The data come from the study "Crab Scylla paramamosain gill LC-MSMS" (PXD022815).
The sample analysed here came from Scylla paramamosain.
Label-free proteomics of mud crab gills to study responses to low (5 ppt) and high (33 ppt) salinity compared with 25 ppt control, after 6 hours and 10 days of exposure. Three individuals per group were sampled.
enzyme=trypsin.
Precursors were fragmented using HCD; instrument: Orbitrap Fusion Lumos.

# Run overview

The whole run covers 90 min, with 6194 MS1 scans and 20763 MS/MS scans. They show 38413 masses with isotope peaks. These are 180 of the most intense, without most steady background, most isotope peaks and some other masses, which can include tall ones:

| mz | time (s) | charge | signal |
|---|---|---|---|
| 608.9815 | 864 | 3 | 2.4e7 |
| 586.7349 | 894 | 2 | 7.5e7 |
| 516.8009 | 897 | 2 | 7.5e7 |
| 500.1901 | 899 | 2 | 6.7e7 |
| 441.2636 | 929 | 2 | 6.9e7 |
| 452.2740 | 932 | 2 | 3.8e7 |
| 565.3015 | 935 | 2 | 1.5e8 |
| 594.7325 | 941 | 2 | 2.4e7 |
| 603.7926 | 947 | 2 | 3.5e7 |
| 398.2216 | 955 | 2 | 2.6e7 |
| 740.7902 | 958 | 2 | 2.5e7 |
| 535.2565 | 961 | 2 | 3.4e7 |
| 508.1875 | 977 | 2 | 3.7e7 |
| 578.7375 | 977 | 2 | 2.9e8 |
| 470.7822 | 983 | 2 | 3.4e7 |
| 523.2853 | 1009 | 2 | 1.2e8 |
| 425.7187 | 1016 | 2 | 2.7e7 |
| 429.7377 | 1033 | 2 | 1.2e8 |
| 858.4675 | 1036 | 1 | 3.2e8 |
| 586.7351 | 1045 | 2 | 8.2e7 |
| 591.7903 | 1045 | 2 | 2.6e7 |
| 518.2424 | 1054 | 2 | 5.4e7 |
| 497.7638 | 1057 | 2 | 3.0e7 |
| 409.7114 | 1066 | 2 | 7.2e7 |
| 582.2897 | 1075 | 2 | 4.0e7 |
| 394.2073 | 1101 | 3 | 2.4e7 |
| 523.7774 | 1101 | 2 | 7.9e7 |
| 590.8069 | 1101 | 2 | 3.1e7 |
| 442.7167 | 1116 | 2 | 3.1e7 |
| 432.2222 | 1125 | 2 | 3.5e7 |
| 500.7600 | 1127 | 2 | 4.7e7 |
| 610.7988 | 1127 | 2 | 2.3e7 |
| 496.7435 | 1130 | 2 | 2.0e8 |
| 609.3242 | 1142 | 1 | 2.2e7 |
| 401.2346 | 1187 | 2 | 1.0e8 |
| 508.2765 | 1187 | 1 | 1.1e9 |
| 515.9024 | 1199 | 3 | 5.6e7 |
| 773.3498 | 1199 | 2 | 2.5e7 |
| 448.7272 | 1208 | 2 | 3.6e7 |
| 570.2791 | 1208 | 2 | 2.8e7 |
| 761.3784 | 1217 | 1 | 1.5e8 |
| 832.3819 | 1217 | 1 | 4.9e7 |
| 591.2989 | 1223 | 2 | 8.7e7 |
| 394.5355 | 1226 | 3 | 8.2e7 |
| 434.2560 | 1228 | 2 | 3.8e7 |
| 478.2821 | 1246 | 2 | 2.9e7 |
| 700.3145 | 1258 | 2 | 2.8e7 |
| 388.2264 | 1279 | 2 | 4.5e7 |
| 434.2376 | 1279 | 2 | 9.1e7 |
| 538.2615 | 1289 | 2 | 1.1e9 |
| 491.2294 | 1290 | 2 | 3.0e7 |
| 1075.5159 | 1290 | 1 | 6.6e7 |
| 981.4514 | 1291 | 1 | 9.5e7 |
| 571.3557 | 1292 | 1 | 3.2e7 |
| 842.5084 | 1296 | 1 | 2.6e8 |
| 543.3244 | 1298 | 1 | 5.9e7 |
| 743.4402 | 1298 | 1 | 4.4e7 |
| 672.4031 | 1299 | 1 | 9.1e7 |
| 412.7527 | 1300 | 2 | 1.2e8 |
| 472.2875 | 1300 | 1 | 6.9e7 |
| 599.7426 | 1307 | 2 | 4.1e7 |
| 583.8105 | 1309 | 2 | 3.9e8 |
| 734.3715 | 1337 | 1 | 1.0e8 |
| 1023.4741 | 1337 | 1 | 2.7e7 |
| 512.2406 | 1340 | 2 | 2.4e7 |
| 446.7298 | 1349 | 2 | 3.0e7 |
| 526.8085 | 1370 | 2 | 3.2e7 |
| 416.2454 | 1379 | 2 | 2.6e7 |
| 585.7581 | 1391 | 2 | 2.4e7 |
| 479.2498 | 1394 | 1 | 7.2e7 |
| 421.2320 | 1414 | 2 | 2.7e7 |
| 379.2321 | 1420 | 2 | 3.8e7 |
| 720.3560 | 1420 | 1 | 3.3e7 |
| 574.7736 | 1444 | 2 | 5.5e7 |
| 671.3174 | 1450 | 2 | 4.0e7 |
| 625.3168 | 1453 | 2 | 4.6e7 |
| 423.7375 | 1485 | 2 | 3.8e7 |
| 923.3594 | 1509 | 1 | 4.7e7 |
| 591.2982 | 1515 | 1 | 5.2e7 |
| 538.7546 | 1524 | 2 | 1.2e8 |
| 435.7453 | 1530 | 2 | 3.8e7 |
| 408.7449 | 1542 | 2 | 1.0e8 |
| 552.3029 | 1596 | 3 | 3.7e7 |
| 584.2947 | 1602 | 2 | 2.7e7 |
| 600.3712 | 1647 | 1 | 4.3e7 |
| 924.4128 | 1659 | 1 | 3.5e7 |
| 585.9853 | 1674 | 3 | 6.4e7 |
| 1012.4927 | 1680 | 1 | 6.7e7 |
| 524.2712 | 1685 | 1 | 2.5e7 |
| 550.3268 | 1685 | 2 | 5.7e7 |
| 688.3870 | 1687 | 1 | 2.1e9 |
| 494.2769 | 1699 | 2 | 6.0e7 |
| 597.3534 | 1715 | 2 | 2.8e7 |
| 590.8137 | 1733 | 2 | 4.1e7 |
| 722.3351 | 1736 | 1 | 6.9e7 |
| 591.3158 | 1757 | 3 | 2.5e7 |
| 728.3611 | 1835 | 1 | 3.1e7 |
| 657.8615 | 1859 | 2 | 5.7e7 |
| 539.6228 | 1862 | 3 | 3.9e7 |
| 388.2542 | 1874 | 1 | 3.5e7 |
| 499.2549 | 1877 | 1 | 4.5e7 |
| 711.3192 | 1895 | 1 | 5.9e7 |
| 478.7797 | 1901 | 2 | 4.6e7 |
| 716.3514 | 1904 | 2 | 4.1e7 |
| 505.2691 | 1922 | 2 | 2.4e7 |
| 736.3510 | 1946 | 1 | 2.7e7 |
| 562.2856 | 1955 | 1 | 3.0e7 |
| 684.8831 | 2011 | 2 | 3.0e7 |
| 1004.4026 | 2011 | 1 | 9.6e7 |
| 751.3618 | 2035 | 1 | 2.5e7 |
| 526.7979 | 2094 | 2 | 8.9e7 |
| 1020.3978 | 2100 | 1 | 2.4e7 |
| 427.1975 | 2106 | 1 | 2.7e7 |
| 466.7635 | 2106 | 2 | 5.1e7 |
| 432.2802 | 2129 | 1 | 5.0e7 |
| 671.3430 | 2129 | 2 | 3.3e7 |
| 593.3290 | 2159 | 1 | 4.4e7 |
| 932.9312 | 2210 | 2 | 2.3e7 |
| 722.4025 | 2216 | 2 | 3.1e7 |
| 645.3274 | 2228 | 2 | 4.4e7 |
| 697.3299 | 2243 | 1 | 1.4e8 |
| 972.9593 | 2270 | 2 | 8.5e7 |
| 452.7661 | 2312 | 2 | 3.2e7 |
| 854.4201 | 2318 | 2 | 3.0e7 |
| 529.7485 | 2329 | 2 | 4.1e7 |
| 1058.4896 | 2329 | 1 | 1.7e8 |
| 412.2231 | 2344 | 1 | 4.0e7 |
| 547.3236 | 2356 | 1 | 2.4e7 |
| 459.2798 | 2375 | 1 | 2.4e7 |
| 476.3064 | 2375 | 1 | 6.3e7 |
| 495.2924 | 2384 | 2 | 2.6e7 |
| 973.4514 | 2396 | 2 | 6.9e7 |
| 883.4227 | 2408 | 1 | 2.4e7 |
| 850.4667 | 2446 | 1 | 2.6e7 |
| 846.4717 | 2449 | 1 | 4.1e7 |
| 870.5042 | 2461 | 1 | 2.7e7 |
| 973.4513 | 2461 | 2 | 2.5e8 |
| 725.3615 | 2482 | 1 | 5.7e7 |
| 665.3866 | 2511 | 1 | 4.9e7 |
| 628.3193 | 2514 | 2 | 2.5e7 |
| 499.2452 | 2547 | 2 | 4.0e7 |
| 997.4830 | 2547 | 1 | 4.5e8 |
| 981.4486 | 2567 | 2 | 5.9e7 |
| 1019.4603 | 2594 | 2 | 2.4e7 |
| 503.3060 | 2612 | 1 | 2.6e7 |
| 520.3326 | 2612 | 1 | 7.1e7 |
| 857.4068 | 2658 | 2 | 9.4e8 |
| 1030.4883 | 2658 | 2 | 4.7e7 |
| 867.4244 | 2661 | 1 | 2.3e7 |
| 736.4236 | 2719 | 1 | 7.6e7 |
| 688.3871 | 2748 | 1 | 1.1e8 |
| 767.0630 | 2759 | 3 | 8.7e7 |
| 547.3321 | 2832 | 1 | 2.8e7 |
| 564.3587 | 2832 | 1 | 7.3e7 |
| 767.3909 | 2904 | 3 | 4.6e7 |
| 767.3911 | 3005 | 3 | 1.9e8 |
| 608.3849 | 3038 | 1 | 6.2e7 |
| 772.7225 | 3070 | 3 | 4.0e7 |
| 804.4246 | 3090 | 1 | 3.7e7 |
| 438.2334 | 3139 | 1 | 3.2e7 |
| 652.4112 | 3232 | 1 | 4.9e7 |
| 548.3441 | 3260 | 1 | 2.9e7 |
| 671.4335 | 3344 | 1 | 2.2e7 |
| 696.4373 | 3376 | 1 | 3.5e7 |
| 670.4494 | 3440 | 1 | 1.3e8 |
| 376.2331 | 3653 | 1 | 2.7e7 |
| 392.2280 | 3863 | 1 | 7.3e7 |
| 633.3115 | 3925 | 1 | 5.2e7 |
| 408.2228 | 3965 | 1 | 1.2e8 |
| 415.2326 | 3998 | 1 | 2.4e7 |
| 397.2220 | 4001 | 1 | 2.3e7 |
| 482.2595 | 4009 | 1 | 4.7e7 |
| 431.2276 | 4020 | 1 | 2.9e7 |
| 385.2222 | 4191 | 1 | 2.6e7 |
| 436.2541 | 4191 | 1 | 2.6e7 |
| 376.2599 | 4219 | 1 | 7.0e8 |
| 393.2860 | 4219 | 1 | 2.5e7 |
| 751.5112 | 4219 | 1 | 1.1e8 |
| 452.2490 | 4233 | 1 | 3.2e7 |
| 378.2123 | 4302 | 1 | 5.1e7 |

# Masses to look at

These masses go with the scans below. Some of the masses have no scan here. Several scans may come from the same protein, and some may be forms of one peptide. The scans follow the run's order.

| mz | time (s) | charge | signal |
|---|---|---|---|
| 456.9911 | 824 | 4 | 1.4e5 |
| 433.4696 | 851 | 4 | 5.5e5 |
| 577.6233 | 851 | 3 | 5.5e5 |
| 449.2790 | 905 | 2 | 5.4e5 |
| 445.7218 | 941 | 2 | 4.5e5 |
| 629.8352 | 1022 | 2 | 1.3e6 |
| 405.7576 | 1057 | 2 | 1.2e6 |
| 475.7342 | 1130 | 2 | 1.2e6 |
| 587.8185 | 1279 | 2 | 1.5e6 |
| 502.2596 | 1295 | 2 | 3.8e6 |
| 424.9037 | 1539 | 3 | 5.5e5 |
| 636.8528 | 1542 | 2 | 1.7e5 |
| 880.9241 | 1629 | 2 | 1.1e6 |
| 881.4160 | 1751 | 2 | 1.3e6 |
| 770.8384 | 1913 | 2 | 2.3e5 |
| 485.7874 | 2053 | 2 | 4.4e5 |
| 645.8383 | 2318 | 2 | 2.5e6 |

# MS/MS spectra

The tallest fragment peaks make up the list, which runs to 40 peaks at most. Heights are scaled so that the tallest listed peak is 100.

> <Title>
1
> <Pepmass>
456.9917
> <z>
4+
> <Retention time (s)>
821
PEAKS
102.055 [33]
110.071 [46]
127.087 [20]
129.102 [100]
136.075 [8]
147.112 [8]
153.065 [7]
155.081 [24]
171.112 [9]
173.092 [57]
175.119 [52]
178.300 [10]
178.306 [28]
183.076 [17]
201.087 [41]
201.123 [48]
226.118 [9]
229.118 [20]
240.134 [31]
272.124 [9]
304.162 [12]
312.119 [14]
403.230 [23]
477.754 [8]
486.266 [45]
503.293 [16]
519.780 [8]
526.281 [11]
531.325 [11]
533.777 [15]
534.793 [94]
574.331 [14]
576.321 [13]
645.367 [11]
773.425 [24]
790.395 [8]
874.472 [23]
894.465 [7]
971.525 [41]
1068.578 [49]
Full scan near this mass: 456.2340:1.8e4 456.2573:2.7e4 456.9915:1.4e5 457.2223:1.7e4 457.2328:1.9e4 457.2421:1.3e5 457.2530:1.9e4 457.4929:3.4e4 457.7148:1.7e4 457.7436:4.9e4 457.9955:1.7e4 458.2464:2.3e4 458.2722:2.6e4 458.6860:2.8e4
Ions assigned:
- 175.12: y1
- 304.16: y2
- 403.23: y3
- 531.33: y4
- 645.37: y5
- 773.43: y7
- 874.47: y8
- 971.53: y9
- 486.27: y9^2
- 1068.58: y10
- 534.79: y10^2
- 229.12: b2
- 477.75: y9-NH3^2
- 526.28: y10-NH3^2
- 201.12: a2
- 173.09: internal EA-CO
- 183.08: internal EA-H2O
- 201.09: internal EA
- 272.12: internal AEA
- 102.06: immonium E
Rank 1: VEAEAEKPPTGANKVER [firm]
Source protein: protein-glutamine gamma-glutamyltransferase (O3P69_015979, A0AAW0T978)

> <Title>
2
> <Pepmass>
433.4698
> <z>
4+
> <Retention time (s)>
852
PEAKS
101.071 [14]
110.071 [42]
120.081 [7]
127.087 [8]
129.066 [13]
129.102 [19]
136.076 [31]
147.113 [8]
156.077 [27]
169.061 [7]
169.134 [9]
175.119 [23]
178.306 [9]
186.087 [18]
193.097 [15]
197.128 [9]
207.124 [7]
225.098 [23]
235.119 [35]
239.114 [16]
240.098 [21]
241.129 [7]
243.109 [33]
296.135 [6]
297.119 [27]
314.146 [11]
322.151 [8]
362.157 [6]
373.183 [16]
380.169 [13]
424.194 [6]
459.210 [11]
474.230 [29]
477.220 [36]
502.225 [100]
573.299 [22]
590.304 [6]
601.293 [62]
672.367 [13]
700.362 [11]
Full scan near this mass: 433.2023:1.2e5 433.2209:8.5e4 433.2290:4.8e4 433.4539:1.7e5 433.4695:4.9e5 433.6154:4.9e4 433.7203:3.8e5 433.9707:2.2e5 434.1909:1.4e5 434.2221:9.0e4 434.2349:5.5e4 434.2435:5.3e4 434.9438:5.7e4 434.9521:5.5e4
Ions assigned:
- 156.08: y1
- 243.11: y2
- 380.17: y3
- 477.22: y4
- 239.11: y4^2
- 590.30: y5
- 373.18: b3
- 502.23: b4
- 601.29: b5
- 700.36: b6
- 225.10: y2-H2O
- 362.16: y3-H2O
- 459.21: y4-H2O
- 241.13: b2-NH3
- 474.23: a4
- 573.30: a5
- 672.37: a6
- 186.09: internal QG
- 207.12: internal PH-CO
- 235.12: internal PH
- 314.15: internal QQG
- 322.15: internal PHS
- 101.07: immonium Q
- 110.07: immonium H
Rank 1: TRDEVVQQGQLPHSH [firm]
Source protein: Rhodanese domain-containing protein (O3P69_019062, A0AAW0T782)

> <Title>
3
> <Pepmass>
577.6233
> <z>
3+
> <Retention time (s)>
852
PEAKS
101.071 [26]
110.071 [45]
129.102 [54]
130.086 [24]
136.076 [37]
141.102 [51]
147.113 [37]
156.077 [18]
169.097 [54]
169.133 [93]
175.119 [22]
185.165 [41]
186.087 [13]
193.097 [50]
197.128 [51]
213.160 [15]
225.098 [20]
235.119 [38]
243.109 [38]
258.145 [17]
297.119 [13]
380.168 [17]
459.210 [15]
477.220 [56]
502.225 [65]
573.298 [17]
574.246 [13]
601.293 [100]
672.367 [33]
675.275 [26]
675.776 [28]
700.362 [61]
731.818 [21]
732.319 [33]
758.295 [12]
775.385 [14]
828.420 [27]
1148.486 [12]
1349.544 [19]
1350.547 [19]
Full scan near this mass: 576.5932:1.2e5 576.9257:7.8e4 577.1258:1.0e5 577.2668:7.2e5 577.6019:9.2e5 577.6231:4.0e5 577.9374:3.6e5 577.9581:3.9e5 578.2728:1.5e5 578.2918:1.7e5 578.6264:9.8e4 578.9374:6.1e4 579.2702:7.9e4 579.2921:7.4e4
The same neutral mass as scan 2, at another charge and at about the same time. Shared peaks include that scan's b4, b5, b6, y1, y2, y3 and y4.
Ions assigned:
- 156.08: y1
- 243.11: y2
- 380.17: y3
- 477.22: y4
- 775.39: y7
- 502.23: b4
- 601.29: b5
- 700.36: b6
- 828.42: b7
- 225.10: y2-H2O
- 459.21: y4-H2O
- 573.30: a5
- 672.37: a6
- 101.07: immonium Q
- 110.07: immonium H
Rank 1: TRDEVVQQGQLPHSH [firm]
Source protein: Rhodanese domain-containing protein (O3P69_019062, A0AAW0T782)

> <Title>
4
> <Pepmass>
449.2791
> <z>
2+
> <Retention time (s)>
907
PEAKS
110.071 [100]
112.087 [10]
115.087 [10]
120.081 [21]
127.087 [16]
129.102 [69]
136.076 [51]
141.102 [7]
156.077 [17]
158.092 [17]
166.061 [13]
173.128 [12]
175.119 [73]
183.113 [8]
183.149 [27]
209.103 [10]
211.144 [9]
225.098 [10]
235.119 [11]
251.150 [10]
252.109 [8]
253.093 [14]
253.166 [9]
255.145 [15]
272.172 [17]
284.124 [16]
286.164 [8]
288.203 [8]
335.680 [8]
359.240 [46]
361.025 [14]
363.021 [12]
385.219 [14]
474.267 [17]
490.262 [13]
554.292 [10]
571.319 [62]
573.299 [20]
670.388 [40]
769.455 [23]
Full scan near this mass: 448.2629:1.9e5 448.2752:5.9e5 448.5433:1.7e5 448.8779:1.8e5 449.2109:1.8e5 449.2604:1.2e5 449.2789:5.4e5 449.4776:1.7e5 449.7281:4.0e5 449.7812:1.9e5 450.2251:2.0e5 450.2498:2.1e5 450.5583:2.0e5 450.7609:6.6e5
Ions assigned:
- 175.12: y1
- 288.20: y2
- 359.24: y3
- 474.27: y4
- 571.32: y5
- 286.16: y5^2
- 670.39: y6
- 769.46: y7
- 158.09: y1-NH3
- 554.29: y5-NH3
- 211.14: b2-NH3
- 284.12: internal PDA
- 112.09: immonium R-NH3
Rank 1: KVVPDALR [firm]
Source protein: Large ribosomal subunit protein uL13 (O3P69_018424, A0AAW0T107)

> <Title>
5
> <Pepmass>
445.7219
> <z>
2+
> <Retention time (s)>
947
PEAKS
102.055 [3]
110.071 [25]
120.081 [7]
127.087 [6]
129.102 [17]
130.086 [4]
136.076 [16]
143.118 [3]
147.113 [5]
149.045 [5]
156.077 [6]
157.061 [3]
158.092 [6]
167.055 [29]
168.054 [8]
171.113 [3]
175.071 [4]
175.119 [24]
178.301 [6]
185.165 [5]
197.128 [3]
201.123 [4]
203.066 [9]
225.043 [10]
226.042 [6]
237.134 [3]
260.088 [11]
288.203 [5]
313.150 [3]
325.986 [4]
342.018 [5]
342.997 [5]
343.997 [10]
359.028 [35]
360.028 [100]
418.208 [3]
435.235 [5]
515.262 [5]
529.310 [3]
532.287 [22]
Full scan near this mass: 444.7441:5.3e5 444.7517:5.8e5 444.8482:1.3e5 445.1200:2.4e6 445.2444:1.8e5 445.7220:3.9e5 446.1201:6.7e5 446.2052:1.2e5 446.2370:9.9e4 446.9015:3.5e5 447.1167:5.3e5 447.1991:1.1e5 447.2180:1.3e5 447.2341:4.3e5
Ions assigned:
- 175.12: y1
- 435.24: y3
- 532.29: y4
- 203.07: b2
- 260.09: b3
- 158.09: y1-NH3
- 418.21: y3-NH3
- 515.26: y4-NH3
- 175.07: a2
- 136.08: immonium Y
Rank 1: SDGVPPYR [firm]
Source protein: protein-glutamine gamma-glutamyltransferase (O3P69_015979, A0AAW0T978)

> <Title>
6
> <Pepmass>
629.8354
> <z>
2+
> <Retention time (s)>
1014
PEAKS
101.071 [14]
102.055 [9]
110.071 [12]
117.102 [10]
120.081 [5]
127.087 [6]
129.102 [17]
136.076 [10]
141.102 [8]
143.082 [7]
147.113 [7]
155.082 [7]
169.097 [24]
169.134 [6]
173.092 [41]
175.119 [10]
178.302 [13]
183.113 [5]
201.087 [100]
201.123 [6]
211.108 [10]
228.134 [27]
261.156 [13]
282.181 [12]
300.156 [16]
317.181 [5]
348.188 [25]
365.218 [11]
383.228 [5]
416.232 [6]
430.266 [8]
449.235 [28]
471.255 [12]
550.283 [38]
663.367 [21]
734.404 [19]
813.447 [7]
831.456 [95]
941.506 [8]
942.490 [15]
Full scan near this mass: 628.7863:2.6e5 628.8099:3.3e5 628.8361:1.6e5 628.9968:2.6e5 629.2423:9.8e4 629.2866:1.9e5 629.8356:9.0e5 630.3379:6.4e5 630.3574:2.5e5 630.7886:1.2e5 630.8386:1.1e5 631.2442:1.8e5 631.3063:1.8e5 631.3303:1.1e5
Ions assigned:
- 147.11: y1
- 261.16: y3
- 348.19: y4
- 449.24: y5
- 550.28: y6
- 663.37: y7
- 734.40: y8
- 831.46: y9
- 416.23: y9^2
- 201.09: b2
- 300.16: b3
- 129.10: y1-H2O
- 813.45: y9-H2O
- 941.51: y10-H2O
- 942.49: y10-NH3
- 471.26: y10-H2O^2
- 173.09: a2
- 141.10: internal PA-CO
- 169.10: internal PA
- 228.13: internal VQ
- 282.18: internal PAL
- 383.23: internal PALT
- 101.07: immonium Q
- 102.06: immonium E
Rank 1: AEVQPALTTSGGK [firm]
Source protein: L-lactate dehydrogenase (O3P69_000461, A0AAW0UXI5)

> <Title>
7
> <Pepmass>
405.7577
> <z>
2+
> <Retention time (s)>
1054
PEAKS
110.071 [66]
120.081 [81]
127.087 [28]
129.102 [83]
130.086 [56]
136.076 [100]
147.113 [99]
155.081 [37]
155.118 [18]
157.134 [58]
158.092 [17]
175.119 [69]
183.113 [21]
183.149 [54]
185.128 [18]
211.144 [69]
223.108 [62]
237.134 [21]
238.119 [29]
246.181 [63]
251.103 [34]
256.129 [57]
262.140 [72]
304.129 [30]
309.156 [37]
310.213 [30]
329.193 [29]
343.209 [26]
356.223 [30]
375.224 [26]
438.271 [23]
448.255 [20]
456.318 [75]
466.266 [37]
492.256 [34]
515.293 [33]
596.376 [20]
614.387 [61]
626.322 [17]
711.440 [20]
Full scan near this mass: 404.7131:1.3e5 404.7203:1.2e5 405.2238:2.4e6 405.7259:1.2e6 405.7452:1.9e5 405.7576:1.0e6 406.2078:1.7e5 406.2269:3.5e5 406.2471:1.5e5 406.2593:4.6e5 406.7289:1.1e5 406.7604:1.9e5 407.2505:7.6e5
Ions assigned:
- 147.11: y1
- 246.18: y2
- 456.32: y4
- 614.39: y6
- 711.44: y7
- 356.22: y7^2
- 129.10: y1-H2O
- 130.09: y1-NH3
- 596.38: y6-H2O
- 238.12: internal PGT-H2O
- 256.13: internal PGT
- 310.21: internal PIV
- 466.27: internal PGTPI
Rank 1: VPGTPIVK [firm]
Source protein: Cuticular protein (O3P69_002010, A0AAW0V4G5)

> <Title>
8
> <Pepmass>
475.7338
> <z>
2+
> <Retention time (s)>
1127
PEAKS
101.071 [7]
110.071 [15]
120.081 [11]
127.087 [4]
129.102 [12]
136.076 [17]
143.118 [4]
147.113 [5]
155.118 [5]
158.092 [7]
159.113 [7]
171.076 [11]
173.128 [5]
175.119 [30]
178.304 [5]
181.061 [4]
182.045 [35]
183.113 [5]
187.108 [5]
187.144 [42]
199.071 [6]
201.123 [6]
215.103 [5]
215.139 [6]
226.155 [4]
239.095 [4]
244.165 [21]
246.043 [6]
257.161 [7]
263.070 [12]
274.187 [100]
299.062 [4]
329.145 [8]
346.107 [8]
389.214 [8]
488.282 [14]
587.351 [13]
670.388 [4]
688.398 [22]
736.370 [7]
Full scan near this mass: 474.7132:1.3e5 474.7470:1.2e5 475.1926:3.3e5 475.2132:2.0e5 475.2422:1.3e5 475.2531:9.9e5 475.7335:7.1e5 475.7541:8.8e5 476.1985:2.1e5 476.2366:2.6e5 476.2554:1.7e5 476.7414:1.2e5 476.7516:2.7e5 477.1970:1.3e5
Ions assigned:
- 175.12: y1
- 274.19: y2
- 389.21: y3
- 488.28: y4
- 587.35: y5
- 688.40: y6
- 263.07: b2
- 158.09: y1-NH3
- 257.16: y2-NH3
- 670.39: y6-H2O
- 199.07: b2-CH4SO
- 346.11: b3-H2O
- 173.13: internal TV-CO
- 183.11: internal TV-H2O
- 187.11: internal VD-CO
- 201.12: internal TV
- 215.10: internal VD
Rank 1: DM[+15.9949]TVVDVR [firm]
Source protein: Rhodanese domain-containing protein (O3P69_019062, A0AAW0T782)

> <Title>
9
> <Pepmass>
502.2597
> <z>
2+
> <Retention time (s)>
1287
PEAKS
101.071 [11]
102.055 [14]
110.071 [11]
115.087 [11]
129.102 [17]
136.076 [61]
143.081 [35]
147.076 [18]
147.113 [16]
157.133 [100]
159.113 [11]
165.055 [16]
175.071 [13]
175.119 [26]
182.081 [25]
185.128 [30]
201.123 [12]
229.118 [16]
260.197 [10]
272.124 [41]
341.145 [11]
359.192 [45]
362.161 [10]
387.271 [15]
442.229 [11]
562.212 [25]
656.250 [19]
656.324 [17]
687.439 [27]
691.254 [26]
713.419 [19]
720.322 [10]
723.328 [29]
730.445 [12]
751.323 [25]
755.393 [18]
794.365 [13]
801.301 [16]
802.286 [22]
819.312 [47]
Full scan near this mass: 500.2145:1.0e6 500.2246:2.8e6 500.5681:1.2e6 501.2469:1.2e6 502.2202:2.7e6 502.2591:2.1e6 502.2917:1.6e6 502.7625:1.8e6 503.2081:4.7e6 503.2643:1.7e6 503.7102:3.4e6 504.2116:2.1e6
Ions assigned:
- 147.11: y1
- 359.19: y3
- 720.32: y6
- 185.13: b2
- 129.10: y1-H2O
- 442.23: y4-CH4SO
- 656.32: y6-CH4SO
- 755.39: y7-CH4SO
- 157.13: a2
Rank 1: ALVDVM[+15.9949]PDK [tentative]
Source protein: L-lactate dehydrogenase (O3P69_000461, A0AAW0UXI5), if the peptide is right

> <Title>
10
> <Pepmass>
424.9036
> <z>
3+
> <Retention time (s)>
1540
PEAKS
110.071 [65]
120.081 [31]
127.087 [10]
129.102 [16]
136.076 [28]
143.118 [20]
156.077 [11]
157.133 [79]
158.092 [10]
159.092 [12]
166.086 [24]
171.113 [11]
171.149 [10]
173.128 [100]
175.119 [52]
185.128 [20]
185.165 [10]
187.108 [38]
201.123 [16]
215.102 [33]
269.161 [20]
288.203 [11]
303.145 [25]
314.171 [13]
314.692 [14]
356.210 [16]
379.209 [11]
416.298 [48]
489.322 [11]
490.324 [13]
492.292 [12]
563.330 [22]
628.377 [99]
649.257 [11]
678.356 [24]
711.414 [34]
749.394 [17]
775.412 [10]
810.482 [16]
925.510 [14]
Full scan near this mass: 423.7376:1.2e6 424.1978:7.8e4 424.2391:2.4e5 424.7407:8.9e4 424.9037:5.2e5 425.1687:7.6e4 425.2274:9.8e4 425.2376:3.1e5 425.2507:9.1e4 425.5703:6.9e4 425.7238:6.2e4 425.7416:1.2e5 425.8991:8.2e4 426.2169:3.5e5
Ions assigned:
- 175.12: y1
- 288.20: y2
- 416.30: y3
- 628.38: y5
- 314.69: y5^2
- 775.41: y6
- 185.13: b2
- 158.09: y1-NH3
- 711.41: y6-CH4SO
- 379.21: y6-H2O^2
- 810.48: y7-CH4SO
- 925.51: y8-CH4SO
- 157.13: a2
- 314.17: internal VDV
Rank 1: ALVDVM[+15.9949]PDKLR [firm]
Source protein: L-lactate dehydrogenase (O3P69_000461, A0AAW0UXI5)

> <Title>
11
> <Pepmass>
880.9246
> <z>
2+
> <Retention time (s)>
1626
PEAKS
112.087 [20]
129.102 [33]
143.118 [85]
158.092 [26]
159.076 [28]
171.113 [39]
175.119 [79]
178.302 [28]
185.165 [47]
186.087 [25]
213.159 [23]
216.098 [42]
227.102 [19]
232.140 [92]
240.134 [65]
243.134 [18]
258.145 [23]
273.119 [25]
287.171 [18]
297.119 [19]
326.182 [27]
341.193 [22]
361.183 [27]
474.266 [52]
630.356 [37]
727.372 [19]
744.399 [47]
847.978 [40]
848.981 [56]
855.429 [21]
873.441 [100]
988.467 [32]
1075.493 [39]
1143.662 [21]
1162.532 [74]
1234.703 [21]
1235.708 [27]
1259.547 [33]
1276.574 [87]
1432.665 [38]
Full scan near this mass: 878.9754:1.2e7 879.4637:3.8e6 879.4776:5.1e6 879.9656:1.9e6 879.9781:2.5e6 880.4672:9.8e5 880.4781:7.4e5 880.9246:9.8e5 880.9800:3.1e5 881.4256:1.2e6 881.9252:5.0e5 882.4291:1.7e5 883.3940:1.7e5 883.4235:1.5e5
Ions assigned:
- 175.12: y1
- 232.14: y2
- 361.18: y3
- 474.27: y4
- 630.36: y6
- 744.40: y7
- 873.44: y8
- 988.47: y9
- 1075.49: y10
- 1162.53: y11
- 1276.57: y12
- 1432.67: y14
- 171.11: b2
- 258.15: b3
- 158.09: y1-NH3
- 727.37: y7-NH3
- 855.43: y8-H2O
- 1259.55: y12-NH3
- 240.13: b3-H2O
- 143.12: a2
- 159.08: internal SA
- 185.17: internal VL-CO
- 213.16: internal VL
- 216.10: internal SAG
- 243.13: internal LE
- 112.09: immonium R-NH3
Rank 1: GISAGVNSSDENGVLEGR [firm]
Source protein: protein-glutamine gamma-glutamyltransferase (O3P69_015979, A0AAW0T978)

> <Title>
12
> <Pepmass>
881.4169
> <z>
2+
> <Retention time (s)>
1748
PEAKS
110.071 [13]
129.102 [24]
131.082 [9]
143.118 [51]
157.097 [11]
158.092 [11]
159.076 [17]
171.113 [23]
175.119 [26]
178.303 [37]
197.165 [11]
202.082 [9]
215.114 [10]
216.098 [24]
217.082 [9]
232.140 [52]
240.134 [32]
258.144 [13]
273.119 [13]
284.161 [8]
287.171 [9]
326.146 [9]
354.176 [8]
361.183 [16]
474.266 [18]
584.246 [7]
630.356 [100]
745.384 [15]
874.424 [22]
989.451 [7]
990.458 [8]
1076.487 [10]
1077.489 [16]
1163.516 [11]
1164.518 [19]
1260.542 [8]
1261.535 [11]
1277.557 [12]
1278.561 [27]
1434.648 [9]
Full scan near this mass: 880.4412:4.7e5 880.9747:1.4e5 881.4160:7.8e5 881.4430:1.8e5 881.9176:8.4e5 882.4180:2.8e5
Compared with scan 11, the neutral mass is about 0.98 Da heavier. The peaks in common include that scan's b2, b3, y1, y2, y3, y4 and y6. Moved by the same mass: that scan's y7 to 745.38, y8 to 874.42, y9 to 989.45, y10 to 1076.49, y11 to 1163.52.
Ions assigned:
- 175.12: y1
- 232.14: y2
- 361.18: y3
- 474.27: y4
- 630.36: y6
- 745.38: y7
- 874.42: y8
- 989.45: y9
- 1076.49: y10
- 1163.52: y11
- 1277.56: y12
- 171.11: b2
- 258.14: b3
- 158.09: y1-NH3
- 215.11: y2-NH3
- 1260.54: y12-NH3
- 240.13: b3-H2O
- 143.12: a2
- 129.10: internal GV-CO
- 131.08: internal SA-CO
- 157.10: internal GV
- 159.08: internal SA
- 202.08: internal NS
- 216.10: internal SAG
- 990.46: y9 M+1
- 1261.54: y12-NH3 M+1
Rank 1: GISAGVNSSDEN[+0.9840]GVLEGR [firm]
Source protein: protein-glutamine gamma-glutamyltransferase (O3P69_015979, A0AAW0T978)

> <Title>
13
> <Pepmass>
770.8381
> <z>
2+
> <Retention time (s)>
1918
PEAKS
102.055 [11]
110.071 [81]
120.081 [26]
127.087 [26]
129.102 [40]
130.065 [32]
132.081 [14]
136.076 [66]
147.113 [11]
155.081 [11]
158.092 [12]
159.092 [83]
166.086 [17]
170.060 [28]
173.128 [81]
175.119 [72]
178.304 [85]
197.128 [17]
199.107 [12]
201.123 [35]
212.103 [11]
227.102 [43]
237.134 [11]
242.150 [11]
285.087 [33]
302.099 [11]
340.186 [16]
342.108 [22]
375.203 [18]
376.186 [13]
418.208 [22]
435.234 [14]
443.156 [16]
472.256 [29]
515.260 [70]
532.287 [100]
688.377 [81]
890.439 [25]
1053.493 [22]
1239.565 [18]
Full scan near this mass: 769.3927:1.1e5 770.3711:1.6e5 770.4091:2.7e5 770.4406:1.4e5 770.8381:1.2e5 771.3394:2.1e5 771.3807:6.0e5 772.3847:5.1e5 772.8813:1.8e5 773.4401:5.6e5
Relative to scan 5, this peptide measures about 650.23 Da heavier. The peaks in common include that scan's y1, y3 and y4.
Ions assigned:
- 175.12: y1
- 435.23: y3
- 532.29: y4
- 688.38: y6
- 890.44: y8
- 1053.49: y9
- 1239.57: y11
- 158.09: y1-NH3
- 418.21: y3-NH3
- 515.26: y4-NH3
- 197.13: internal VP
- 302.10: internal DGE
- 102.06: immonium E
- 136.08: immonium Y
- 159.09: immonium W
Rank 1: WDGEYSDGVPPYR [firm]
Source protein: protein-glutamine gamma-glutamyltransferase (O3P69_015979, A0AAW0T978)

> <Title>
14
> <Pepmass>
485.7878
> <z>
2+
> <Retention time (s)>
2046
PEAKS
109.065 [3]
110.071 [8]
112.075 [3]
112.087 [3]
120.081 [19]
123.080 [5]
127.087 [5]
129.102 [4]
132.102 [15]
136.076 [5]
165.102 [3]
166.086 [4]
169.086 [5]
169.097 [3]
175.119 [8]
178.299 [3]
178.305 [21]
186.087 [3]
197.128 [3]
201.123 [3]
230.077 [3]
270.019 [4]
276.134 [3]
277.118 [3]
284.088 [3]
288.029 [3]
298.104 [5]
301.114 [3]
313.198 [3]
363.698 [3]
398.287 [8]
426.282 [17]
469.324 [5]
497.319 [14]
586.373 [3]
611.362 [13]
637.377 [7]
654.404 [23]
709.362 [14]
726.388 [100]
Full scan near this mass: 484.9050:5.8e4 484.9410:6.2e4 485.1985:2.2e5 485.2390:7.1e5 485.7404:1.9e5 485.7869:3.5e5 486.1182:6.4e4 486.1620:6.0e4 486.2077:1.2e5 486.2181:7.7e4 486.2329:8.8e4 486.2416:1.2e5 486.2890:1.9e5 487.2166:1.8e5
Ions assigned:
- 132.10: y1
- 313.20: b3
- 426.28: b4
- 497.32: b5
- 611.36: b6
- 726.39: b7
- 363.70: b7^2
- 709.36: b7-NH3
- 398.29: a4
- 469.32: a5
- 186.09: internal AN
- 230.08: internal ND
- 301.11: internal AND
- 112.09: immonium R-NH3
Rank 1: RVGIANDIL [firm]
Source protein: Rhodanese domain-containing protein (O3P69_019062, A0AAW0T782)

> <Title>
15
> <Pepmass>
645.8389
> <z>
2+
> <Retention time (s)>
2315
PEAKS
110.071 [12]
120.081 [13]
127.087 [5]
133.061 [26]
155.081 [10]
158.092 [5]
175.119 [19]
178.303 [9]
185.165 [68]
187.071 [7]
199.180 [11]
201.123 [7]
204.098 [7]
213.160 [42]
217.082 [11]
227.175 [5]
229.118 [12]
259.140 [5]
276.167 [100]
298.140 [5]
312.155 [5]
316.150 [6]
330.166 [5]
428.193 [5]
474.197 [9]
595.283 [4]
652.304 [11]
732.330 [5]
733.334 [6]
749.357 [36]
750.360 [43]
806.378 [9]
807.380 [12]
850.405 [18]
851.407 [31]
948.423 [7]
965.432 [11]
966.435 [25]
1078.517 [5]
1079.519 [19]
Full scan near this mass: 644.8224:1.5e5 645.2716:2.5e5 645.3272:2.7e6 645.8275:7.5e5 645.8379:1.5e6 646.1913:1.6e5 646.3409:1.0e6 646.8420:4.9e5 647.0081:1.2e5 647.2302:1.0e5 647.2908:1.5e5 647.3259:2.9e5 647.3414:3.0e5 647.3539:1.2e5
Ions assigned:
- 175.12: y1
- 276.17: y2
- 595.28: y5
- 652.30: y6
- 749.36: y7
- 850.41: y8
- 965.43: y9
- 1078.52: y10
- 213.16: b2
- 158.09: y1-NH3
- 259.14: y2-NH3
- 732.33: y7-NH3
- 185.17: a2
- 127.09: internal PG-CO
- 155.08: internal PG
- 199.18: internal LI-CO
- 201.12: internal ID-CO
- 217.08: internal DT
- 227.18: internal LI
- 229.12: internal ID
- 312.16: internal IDT-H2O
- 330.17: internal IDT
- 474.20: internal PGFGD
- 120.08: immonium F
Rank 1: VLIDTPGFGDTR [firm]
Source protein: AAA+ ATPase domain-containing protein (O3P69_001447, A0AAW0V2K9)

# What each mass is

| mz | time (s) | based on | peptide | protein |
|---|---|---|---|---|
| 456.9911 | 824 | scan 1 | VEAEAEKPPTGANKVER | protein-glutamine gamma-glutamyltransferase (A0AAW0T978) |
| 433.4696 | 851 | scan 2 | TRDEVVQQGQLPHSH | Rhodanese domain-containing protein (A0AAW0T782) |
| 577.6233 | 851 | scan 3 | TRDEVVQQGQLPHSH | Rhodanese domain-containing protein (A0AAW0T782) |
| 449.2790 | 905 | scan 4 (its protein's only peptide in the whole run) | KVVPDALR | Large ribosomal subunit protein uL13 (A0AAW0T107) (rests on one peptide) |
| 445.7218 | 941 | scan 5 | SDGVPPYR | protein-glutamine gamma-glutamyltransferase (A0AAW0T978) |
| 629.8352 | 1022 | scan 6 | AEVQPALTTSGGK | L-lactate dehydrogenase (A0AAW0UXI5) |
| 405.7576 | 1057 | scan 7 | VPGTPIVK | Cuticular protein (A0AAW0V4G5) |
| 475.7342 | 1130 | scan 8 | DM[+15.9949]TVVDVR | Rhodanese domain-containing protein (A0AAW0T782) |
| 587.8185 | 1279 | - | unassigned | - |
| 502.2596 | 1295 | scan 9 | ALVDVM[+15.9949]PDK (uncertain) | L-lactate dehydrogenase (A0AAW0UXI5), if the peptide is right |
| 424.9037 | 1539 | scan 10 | ALVDVM[+15.9949]PDKLR | L-lactate dehydrogenase (A0AAW0UXI5) |
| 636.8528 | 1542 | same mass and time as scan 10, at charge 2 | ALVDVM[+15.9949]PDKLR | L-lactate dehydrogenase (A0AAW0UXI5) |
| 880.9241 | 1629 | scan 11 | GISAGVNSSDENGVLEGR | protein-glutamine gamma-glutamyltransferase (A0AAW0T978) |
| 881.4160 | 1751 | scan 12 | GISAGVNSSDEN[+0.9840]GVLEGR | protein-glutamine gamma-glutamyltransferase (A0AAW0T978) |
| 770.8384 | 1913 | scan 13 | WDGEYSDGVPPYR | protein-glutamine gamma-glutamyltransferase (A0AAW0T978) |
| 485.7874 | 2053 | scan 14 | RVGIANDIL | Rhodanese domain-containing protein (A0AAW0T782) |
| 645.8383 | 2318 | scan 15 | VLIDTPGFGDTR | AAA+ ATPase domain-containing protein (A0AAW0V2K9) |

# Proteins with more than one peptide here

- Scans 1, 5, 11, 12 and 13: 4 peptides of protein-glutamine gamma-glutamyltransferase (O3P69_015979, A0AAW0T978). These scans cover residues 31-47 and 268-298 of its 751 residues.
- Scans 2, 3, 8 and 14: 3 peptides of Rhodanese domain-containing protein (O3P69_019062, A0AAW0T782). These scans cover residues 15-37 and 80-88 of its 124 residues.
- Scans 6 and 10: 2 peptides of L-lactate dehydrogenase (O3P69_000461, A0AAW0UXI5). These scans cover residues 61-73 and 100-110 of its 383 residues. Scan 9 may belong here too.